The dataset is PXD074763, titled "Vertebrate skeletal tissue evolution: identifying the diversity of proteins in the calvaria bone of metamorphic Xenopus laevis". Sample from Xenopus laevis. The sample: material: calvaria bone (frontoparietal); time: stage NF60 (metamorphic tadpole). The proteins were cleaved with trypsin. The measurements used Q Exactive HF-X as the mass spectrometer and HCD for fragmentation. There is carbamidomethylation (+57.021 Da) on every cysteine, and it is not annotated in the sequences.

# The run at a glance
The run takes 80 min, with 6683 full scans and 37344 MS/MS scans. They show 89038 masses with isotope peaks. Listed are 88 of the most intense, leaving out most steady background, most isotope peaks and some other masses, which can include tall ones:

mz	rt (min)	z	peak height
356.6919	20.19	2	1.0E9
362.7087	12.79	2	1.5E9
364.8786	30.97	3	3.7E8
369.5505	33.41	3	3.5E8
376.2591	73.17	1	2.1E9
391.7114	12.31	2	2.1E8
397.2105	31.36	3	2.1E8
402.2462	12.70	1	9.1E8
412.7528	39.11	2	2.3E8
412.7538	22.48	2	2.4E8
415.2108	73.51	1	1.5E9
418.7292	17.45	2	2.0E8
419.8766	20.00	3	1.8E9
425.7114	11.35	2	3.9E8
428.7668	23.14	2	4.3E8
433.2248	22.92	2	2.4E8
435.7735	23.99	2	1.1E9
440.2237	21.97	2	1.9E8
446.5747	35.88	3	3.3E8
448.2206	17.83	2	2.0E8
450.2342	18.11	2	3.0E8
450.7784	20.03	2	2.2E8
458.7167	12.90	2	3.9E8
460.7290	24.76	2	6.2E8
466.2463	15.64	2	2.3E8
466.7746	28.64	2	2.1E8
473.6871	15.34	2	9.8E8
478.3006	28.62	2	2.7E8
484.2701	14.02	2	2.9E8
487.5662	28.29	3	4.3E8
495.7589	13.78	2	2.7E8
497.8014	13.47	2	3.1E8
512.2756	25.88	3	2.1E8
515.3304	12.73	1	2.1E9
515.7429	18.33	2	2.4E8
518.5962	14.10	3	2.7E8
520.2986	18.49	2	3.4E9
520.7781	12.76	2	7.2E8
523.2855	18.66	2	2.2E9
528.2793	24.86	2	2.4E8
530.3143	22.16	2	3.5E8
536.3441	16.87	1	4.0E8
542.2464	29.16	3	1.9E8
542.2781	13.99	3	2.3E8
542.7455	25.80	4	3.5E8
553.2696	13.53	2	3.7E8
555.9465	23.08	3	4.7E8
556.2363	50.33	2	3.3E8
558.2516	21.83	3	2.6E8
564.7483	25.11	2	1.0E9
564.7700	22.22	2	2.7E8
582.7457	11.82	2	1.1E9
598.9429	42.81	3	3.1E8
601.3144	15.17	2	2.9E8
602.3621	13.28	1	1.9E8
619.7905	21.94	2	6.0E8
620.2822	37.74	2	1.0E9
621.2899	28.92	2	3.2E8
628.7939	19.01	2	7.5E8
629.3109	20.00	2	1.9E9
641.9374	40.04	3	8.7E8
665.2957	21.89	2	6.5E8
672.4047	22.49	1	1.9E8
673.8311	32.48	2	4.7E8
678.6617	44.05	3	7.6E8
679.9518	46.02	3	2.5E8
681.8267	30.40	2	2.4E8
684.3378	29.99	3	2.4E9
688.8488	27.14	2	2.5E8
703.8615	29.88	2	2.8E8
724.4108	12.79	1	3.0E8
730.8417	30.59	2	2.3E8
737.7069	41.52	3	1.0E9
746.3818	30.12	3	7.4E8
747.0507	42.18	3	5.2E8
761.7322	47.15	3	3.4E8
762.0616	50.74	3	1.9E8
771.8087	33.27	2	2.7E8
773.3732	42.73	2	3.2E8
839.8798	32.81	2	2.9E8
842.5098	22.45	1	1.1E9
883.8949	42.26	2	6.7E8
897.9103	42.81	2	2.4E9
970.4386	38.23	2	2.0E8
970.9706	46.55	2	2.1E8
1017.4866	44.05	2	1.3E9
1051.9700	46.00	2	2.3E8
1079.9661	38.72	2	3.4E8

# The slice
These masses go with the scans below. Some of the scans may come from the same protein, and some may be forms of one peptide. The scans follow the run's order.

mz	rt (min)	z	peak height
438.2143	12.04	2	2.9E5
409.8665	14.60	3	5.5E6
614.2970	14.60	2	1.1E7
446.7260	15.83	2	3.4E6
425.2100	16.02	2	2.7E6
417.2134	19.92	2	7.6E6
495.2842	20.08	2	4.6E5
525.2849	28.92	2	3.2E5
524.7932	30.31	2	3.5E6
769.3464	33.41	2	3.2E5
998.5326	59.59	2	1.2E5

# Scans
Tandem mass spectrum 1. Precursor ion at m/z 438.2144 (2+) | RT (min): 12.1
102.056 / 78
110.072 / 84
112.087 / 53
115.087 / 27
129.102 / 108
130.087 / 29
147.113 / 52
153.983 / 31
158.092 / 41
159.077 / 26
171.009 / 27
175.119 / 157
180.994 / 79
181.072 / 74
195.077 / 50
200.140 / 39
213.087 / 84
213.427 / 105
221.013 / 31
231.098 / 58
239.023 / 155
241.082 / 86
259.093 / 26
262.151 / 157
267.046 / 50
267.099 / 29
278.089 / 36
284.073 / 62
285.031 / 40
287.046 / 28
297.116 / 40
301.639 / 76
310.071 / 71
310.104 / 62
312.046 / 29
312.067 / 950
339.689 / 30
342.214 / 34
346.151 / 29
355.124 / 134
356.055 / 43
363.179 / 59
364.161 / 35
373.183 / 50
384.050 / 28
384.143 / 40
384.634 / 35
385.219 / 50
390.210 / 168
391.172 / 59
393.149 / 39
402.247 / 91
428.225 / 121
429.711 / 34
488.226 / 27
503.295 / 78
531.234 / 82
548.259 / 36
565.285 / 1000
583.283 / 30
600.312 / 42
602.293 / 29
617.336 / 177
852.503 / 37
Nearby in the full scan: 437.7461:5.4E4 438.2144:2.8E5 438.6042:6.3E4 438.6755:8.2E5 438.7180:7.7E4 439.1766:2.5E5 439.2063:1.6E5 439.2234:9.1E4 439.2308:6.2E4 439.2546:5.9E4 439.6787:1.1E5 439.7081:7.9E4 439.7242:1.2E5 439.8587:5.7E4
First choice: EENLQSR (prob. 90%)
Source protein: Golgi integral membrane protein 4 isoform X1 (LOC108696552, A0A1L8FM38)
Ion assignments: 175.119: y_1 +R, 262.151: y_2 +S, 390.210: y_3 +Q, 503.295: y_4 +L, 617.336: y_5 +N, 259.093: b_2 +EE, 158.092: y_1-NH3, 373.183: y_3-NH3, 600.312: y_5-NH3, 241.082: b_2-H2O, 355.124: b_3-H2O, 102.056: a_1, 231.098: a_2, 112.087: imm. R-NH3

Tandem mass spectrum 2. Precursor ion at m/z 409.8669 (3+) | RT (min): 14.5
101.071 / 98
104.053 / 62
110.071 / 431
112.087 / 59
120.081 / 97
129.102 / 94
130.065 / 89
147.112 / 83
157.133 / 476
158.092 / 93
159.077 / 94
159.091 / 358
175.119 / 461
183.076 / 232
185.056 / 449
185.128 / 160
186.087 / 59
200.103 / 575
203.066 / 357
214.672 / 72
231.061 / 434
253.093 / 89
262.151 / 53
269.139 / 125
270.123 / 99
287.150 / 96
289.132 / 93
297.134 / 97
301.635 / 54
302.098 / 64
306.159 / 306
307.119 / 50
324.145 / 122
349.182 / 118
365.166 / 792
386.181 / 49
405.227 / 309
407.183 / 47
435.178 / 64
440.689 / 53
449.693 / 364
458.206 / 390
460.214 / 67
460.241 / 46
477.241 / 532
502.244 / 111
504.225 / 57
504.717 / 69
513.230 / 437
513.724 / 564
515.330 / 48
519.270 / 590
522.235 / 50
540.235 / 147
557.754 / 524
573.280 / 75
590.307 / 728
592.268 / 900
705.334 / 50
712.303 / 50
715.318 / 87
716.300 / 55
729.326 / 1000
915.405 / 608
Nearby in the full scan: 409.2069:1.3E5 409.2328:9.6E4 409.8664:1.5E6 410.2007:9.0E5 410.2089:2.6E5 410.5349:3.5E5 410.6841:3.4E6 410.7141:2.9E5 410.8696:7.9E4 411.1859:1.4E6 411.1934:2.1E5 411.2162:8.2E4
First choice: IAQWHDQSSR (prob. 99%)
Source protein: Olfactomedin-like protein 3 isoform X1 (olfml3.S, A0A1L8H6G3)
Ion assignments: 175.119: y_1 +R, 262.151: y_2 +S, 349.182: y_3 +S, 477.241: y_4 +Q, 592.268: y_5 +D, 729.326: y_6 +H, 365.166: y_6²⁺, 915.405: y_7 +W, 458.206: y_7²⁺, 522.235: y_8²⁺ +Q, 557.754: y_9²⁺ +A, 185.128: b_2 +IA, 158.092: y_1-NH3, 460.214: y_4-NH3, 712.303: y_6-NH3, 449.693: y_7-NH3²⁺, 513.230: y_8-H2O²⁺, 513.724: y_8-NH3²⁺, 157.133: a_2, 200.103: internal AQ, 253.093: internal HD, 324.145: internal WH, 386.181: internal AQW, 101.071: imm. Q, 110.071: imm. H, 112.087: imm. R-NH3, 159.091: imm. W

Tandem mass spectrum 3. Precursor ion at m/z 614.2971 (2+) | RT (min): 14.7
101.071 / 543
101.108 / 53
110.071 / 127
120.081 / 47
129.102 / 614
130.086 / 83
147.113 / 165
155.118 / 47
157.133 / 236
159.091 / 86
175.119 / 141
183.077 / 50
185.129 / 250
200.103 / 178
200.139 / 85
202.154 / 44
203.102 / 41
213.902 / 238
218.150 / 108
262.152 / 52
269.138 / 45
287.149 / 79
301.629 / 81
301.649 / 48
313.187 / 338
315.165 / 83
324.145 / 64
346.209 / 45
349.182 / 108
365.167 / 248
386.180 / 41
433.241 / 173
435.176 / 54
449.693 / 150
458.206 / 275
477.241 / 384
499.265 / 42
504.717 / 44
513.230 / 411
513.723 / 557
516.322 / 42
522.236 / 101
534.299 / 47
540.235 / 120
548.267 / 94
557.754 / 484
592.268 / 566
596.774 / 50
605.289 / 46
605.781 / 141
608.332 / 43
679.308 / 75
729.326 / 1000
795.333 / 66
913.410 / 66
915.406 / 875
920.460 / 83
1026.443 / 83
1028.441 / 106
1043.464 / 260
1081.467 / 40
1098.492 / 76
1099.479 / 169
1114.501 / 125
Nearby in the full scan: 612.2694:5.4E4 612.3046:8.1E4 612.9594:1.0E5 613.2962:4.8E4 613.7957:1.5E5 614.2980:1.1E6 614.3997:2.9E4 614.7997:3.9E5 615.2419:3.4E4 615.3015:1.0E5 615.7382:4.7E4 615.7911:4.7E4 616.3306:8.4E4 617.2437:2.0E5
The same neutral mass as scan 2, at another charge and at about the same time. Shared peaks include scan 2's y_4, y_5, y_6, y_6²⁺, y_7, y_7²⁺, y_8²⁺ and y_9²⁺.
First choice: IAQWHDQSSR (prob. 99%)
Source protein: Olfactomedin-like protein 3 isoform X1 (olfml3.S, A0A1L8H6G3)
Ion assignments: 175.119: y_1 +R, 262.152: y_2 +S, 349.182: y_3 +S, 477.241: y_4 +Q, 592.268: y_5 +D, 729.326: y_6 +H, 365.167: y_6²⁺, 915.406: y_7 +W, 458.206: y_7²⁺, 1043.464: y_8 +Q, 522.236: y_8²⁺, 1114.501: y_9 +A, 557.754: y_9²⁺, 185.129: b_2 +IA, 313.187: b_3 +Q, 499.265: b_4 +W, 449.693: y_7-NH3²⁺, 1026.443: y_8-NH3, 513.230: y_8-H2O²⁺, 513.723: y_8-NH3²⁺, 157.133: a_2, 605.289: p-H2O²⁺, 605.781: p-NH3²⁺, 200.103: internal AQ, 324.145: internal WH, 386.180: internal AQW, 101.071: imm. Q, 110.071: imm. H, 159.091: imm. W

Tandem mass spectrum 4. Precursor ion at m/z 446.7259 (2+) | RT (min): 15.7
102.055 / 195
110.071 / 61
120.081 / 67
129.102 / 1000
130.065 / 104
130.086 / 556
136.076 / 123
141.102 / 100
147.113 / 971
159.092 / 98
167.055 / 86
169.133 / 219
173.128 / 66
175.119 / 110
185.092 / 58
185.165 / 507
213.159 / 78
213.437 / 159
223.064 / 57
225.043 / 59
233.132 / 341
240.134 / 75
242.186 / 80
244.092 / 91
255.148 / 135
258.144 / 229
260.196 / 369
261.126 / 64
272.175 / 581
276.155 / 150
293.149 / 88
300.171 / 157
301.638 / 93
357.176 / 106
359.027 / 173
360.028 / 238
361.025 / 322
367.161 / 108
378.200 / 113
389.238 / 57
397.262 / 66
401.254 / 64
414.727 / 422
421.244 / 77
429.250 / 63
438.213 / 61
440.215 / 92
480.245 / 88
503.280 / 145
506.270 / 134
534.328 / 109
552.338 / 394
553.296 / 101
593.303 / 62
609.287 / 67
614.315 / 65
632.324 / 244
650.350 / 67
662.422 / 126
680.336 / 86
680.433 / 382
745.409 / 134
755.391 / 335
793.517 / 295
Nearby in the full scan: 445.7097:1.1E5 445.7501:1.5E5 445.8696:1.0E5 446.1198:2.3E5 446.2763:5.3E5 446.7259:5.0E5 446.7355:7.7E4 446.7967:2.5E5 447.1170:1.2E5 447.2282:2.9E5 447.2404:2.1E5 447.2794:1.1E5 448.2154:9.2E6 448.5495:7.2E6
First choice: M(ox)LENIEK (prob. 99%)
Source protein: Olfactomedin-like protein 3 isoform X1 (olfml3.S, A0A1L8H6G3)
Ion assignments: 147.113: y_1 +K, 276.155: y_2 +E, 389.238: y_3 +I, 503.280: y_4 +N, 632.324: y_5 +E, 745.409: y_6 +L, 261.126: b_2 +M(ox)L, 129.102: y_1-H2O, 130.086: y_1-NH3, 258.144: y_2-H2O, 614.315: y_5-H2O, 440.215: b_4-CH4SO, 553.296: b_5-CH4SO, 233.132: a_2, 414.727: p-CH4SO²⁺, 438.213: p-NH3²⁺, 357.176: internal LEN, 102.055: imm. E

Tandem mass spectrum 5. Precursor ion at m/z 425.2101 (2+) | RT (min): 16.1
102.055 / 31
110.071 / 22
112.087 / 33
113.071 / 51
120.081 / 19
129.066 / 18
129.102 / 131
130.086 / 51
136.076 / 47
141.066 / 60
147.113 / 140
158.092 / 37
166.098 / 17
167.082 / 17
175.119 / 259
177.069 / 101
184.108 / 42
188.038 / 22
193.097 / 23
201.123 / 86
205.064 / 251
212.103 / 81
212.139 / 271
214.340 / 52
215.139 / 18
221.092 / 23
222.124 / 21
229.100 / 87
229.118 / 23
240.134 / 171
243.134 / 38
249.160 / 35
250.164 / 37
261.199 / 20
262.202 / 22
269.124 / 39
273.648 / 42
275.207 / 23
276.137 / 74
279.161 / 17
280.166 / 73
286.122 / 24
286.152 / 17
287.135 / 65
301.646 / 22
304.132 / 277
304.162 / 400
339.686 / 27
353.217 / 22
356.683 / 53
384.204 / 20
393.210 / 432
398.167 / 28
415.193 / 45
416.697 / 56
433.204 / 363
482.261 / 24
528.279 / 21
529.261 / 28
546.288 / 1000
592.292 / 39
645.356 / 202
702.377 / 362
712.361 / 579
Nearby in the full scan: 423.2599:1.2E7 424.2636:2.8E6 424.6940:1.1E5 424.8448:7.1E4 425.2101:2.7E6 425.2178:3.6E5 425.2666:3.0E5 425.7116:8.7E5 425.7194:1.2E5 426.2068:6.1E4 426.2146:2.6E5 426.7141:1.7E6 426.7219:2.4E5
First choice: M(ox)GVLEER (prob. 99%)
Source protein: Olfactomedin-like protein 3 isoform X1 (olfml3.S, A0A1L8H6G3)
Ion assignments: 175.119: y_1 +R, 304.162: y_2 +E, 433.204: y_3 +E, 546.288: y_4 +L, 273.648: y_4²⁺, 645.356: y_5 +V, 702.377: y_6 +G, 205.064: b_2 +M(ox)G, 304.132: b_3 +V, 158.092: y_1-NH3, 286.152: y_2-H2O, 287.135: y_2-NH3, 415.193: y_3-H2O, 528.279: y_4-H2O, 529.261: y_4-NH3, 141.066: b_2-CH4SO, 240.134: b_3-CH4SO, 286.122: b_3-H2O, 353.217: b_4-CH4SO, 482.261: b_5-CH4SO, 177.069: a_2, 276.137: a_3, 393.210: p-CH4SO²⁺, 416.697: p-NH3²⁺, 215.139: internal LE-CO, 243.134: internal LE, 102.055: imm. E, 112.087: imm. R-NH3

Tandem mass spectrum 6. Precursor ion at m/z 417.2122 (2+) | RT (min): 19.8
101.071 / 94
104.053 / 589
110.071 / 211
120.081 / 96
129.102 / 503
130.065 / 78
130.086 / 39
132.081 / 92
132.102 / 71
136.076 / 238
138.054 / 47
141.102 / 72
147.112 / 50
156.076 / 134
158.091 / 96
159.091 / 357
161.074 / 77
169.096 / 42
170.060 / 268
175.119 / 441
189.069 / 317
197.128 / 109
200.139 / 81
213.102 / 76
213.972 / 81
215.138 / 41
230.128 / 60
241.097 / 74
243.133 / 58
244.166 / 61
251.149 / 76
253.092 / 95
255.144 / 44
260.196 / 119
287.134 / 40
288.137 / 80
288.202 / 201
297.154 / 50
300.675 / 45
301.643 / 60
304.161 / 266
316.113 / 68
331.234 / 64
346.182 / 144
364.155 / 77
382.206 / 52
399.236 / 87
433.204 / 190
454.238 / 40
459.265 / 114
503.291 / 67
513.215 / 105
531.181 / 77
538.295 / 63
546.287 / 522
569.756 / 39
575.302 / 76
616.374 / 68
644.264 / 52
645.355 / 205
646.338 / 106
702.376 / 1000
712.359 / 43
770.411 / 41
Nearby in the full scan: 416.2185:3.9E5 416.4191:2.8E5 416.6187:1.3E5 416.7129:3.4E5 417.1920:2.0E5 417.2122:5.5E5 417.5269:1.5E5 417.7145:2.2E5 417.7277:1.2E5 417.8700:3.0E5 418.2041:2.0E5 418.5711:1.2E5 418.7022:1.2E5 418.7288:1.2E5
Compared with scan 5, this peptide measures about 16.00 Da lighter. The peaks in common include that scan's y_1, y_2, y_3, y_4, y_5 and y_6. Moved by the same mass: that scan's b_2 to 189.069, b_3 to 288.137.
First choice: MGVLEER (prob. 99%)
Source protein: Olfactomedin-like protein 3 isoform X1 (olfml3.S, A0A1L8H6G3)
Ion assignments: 175.119: y_1 +R, 304.161: y_2 +E, 433.204: y_3 +E, 546.287: y_4 +L, 645.355: y_5 +V, 702.376: y_6 +G, 189.069: b_2 +MG, 288.137: b_3 +V, 158.091: y_1-NH3, 287.134: y_2-NH3, 161.074: a_2, 215.138: internal LE-CO, 243.133: internal LE, 104.053: imm. M

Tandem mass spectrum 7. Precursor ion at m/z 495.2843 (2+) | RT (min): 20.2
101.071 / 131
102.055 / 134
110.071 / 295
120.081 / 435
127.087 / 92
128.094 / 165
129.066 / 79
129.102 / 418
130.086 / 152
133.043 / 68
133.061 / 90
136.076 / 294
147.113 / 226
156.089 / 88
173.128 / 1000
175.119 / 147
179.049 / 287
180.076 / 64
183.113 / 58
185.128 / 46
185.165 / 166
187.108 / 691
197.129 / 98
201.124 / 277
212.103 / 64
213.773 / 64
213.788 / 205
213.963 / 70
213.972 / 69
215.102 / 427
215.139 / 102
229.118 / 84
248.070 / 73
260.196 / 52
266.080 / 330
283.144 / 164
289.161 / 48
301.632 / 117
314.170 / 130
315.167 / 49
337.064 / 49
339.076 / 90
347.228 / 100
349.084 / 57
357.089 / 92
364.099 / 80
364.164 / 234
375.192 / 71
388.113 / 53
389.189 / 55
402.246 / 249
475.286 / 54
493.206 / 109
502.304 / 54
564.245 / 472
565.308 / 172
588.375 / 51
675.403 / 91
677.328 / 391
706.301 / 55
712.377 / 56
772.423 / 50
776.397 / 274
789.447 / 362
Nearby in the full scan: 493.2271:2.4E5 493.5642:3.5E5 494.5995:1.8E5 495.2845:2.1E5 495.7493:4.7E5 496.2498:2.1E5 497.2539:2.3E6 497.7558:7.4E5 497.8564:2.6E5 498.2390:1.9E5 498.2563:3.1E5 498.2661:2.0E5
First choice: TVNSLQSLK (prob. 99%)
Source protein: Golgi integral membrane protein 4 isoform X1 (LOC108696552, A0A1L8FM38)
Ion assignments: 147.113: y_1 +K, 260.196: y_2 +L, 347.228: y_3 +S, 475.286: y_4 +Q, 588.375: y_5 +L, 675.403: y_6 +S, 789.447: y_7 +N, 201.124: b_2 +TV, 315.167: b_3 +N, 129.102: y_1-H2O, 130.086: y_1-NH3, 772.423: y_7-NH3, 183.113: b_2-H2O, 173.128: a_2, 101.071: imm. Q
Apparently also in the isolation window: DVVIAECGK (2+), giving 215.102: b_2, 314.170: b_3, 364.164: y_3, 493.206: y_4, 564.245: y_5, 677.328: y_6, 776.397: y_7

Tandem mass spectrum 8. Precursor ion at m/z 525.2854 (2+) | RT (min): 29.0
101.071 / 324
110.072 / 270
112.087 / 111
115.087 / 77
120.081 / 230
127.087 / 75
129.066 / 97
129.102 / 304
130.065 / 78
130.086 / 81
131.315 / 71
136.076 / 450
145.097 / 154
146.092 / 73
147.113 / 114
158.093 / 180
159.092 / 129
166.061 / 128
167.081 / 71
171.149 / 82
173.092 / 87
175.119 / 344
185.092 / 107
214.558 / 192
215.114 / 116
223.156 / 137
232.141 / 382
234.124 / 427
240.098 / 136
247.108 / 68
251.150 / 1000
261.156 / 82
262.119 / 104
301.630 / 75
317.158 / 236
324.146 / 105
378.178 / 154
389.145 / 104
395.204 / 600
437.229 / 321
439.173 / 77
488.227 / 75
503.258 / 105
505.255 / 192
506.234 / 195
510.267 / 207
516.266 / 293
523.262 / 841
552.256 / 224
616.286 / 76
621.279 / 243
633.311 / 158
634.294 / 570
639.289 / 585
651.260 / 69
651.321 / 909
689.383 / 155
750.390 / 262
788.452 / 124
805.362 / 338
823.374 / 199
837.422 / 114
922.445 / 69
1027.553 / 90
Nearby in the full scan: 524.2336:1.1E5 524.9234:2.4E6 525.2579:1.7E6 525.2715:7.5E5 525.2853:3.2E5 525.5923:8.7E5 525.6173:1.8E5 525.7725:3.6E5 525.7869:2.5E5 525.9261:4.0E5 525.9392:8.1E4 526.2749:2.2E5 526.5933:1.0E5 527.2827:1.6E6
First choice: NFVALATGEK (prob. 90%)
Source protein: Peptidyl-prolyl cis-trans isomerase (LOC733374, Q3KPU5)
Ion assignments: 147.113: y_1 +K, 689.383: y_7, 788.452: y_8 +V, 262.119: b_2 +NF, 129.102: y_1-H2O, 130.086: y_1-NH3, 234.124: a_2, 120.081: imm. F

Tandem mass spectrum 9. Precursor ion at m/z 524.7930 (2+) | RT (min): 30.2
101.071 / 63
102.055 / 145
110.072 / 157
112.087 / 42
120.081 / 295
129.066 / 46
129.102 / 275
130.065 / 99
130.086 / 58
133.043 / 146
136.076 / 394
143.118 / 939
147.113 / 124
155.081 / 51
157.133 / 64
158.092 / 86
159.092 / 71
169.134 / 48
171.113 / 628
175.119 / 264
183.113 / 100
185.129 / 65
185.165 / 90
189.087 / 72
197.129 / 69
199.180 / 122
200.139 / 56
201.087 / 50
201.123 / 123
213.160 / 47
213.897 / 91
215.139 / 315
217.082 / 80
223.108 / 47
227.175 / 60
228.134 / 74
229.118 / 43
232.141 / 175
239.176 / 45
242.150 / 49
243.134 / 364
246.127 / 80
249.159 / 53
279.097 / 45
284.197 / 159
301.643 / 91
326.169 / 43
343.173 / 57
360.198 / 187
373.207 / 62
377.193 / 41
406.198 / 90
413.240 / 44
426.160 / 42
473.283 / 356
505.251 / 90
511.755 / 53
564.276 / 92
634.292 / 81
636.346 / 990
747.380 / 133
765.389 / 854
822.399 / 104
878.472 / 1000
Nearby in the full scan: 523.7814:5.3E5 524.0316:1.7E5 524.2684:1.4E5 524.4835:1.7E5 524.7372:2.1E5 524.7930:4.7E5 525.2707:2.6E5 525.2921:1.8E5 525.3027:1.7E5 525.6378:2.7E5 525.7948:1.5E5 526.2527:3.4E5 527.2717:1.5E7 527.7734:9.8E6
First choice: AVLEYIQGR (prob. 99%)
Source protein: Olfactomedin-like protein 3 isoform X1 (olfml3.S, A0A1L8H6G3)
Ion assignments: 175.119: y_1 +R, 232.141: y_2 +G, 360.198: y_3 +Q, 473.283: y_4 +I, 636.346: y_5 +Y, 765.389: y_6 +E, 878.472: y_7 +L, 171.113: b_2 +AV, 284.197: b_3 +L, 413.240: b_4 +E, 158.092: y_1-NH3, 343.173: y_3-NH3, 747.380: y_6-H2O, 143.118: a_2, 185.165: internal VL-CO, 213.160: internal VL, 215.139: internal LE-CO, 242.150: internal IQ, 243.134: internal LE, 406.198: internal LEY, 101.071: imm. Q, 102.055: imm. E, 112.087: imm. R-NH3, 136.076: imm. Y

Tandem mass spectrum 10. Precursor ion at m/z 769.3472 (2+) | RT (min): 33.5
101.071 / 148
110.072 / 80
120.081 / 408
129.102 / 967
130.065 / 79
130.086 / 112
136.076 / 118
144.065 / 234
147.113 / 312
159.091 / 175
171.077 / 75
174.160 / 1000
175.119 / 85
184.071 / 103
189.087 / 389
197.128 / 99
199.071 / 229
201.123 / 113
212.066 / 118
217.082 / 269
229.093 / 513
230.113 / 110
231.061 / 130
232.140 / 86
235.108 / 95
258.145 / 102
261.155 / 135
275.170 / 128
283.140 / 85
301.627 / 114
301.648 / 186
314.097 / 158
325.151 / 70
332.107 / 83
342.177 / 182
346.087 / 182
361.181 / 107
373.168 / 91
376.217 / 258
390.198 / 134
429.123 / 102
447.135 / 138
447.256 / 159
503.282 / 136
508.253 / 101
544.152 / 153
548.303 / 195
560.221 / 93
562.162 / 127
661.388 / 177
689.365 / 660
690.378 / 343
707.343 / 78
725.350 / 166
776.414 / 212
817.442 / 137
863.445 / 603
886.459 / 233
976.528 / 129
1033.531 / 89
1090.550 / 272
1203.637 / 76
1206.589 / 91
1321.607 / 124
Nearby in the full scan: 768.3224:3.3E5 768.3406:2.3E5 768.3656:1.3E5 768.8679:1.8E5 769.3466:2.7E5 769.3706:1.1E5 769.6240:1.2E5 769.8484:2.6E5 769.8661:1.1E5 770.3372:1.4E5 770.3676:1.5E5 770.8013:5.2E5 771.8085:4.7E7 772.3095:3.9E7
First choice: DTDDDLSDLTATQK (prob. 99%)
Source protein: Membrane-associated progesterone receptor component 1 (pgrmc1.L, Q6GQL5)
Ion assignments: 147.113: y_1 +K, 275.170: y_2 +Q, 376.217: y_3 +T, 447.256: y_4 +A, 548.303: y_5 +T, 661.388: y_6 +L, 776.414: y_7 +D, 863.445: y_8 +S, 976.528: y_9 +L, 1206.589: y_11 +DD, 1321.607: y_12 +D, 217.082: b_2 +DT, 332.107: b_3 +D, 447.135: b_4 +D, 562.162: b_5 +D, 129.102: y_1-H2O, 130.086: y_1-NH3, 258.145: y_2-NH3, 199.071: b_2-H2O, 314.097: b_3-H2O, 429.123: b_4-H2O, 544.152: b_5-H2O, 189.087: a_2, 346.087: internal DDD, 101.071: imm. Q

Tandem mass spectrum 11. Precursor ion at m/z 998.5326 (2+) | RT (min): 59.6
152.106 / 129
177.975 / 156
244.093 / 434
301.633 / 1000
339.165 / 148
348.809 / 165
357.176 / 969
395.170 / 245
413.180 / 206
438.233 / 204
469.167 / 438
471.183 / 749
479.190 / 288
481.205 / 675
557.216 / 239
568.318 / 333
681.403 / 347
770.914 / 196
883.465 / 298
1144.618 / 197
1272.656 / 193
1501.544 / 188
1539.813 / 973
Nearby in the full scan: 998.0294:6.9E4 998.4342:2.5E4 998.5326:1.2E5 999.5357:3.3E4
First choice: QDIVPGIEFISDLPAAPGR selected as M+1 (prob. 90%)
Source protein: Golgi integral membrane protein 4 isoform X1 (LOC108696552, A0A1L8FM38)
Ion assignments: 568.318: y_6, 681.403: y_7 +L, 883.465: y_9 +SD, 1272.656: y_12 +EFI, 1539.813: y_15 +PGI, 244.093: b_2 +QD, 357.176: b_3 +I, 339.165: b_3-H2O, 438.233: b_4-H2O

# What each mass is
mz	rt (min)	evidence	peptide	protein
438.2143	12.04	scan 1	EENLQSR	Golgi integral membrane protein 4 isoform X1 (A0A1L8FM38)
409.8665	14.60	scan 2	IAQWHDQSSR	olfml3.S
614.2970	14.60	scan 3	IAQWHDQSSR	olfml3.S
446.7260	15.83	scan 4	M(ox)LENIEK	olfml3.S
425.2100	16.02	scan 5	M(ox)GVLEER	olfml3.S
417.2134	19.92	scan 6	MGVLEER	olfml3.S
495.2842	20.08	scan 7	TVNSLQSLK	Golgi integral membrane protein 4 isoform X1 (A0A1L8FM38)
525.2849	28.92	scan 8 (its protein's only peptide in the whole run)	NFVALATGEK	Peptidyl-prolyl cis-trans isomerase (Q3KPU5) (rests on one peptide)
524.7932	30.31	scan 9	AVLEYIQGR	olfml3.S
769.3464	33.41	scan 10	DTDDDLSDLTATQK	pgrmc1.L
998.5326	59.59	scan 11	QDIVPGIEFISDLPAAPGR selected as M+1	Golgi integral membrane protein 4 isoform X1 (A0A1L8FM38)

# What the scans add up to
- Scans 1, 7 and 11: 3 peptides of Golgi integral membrane protein 4 isoform X1 (LOC108696552, A0A1L8FM38). These scans cover residues 309-317, 332-350 and 437-443 of its 556 residues.
- Scans 2, 3, 4, 5, 6 and 9: 4 peptides of Olfactomedin-like protein 3 isoform X1 (olfml3.S, A0A1L8H6G3). These scans cover residues 23-48 and 63-69 of its 419 residues.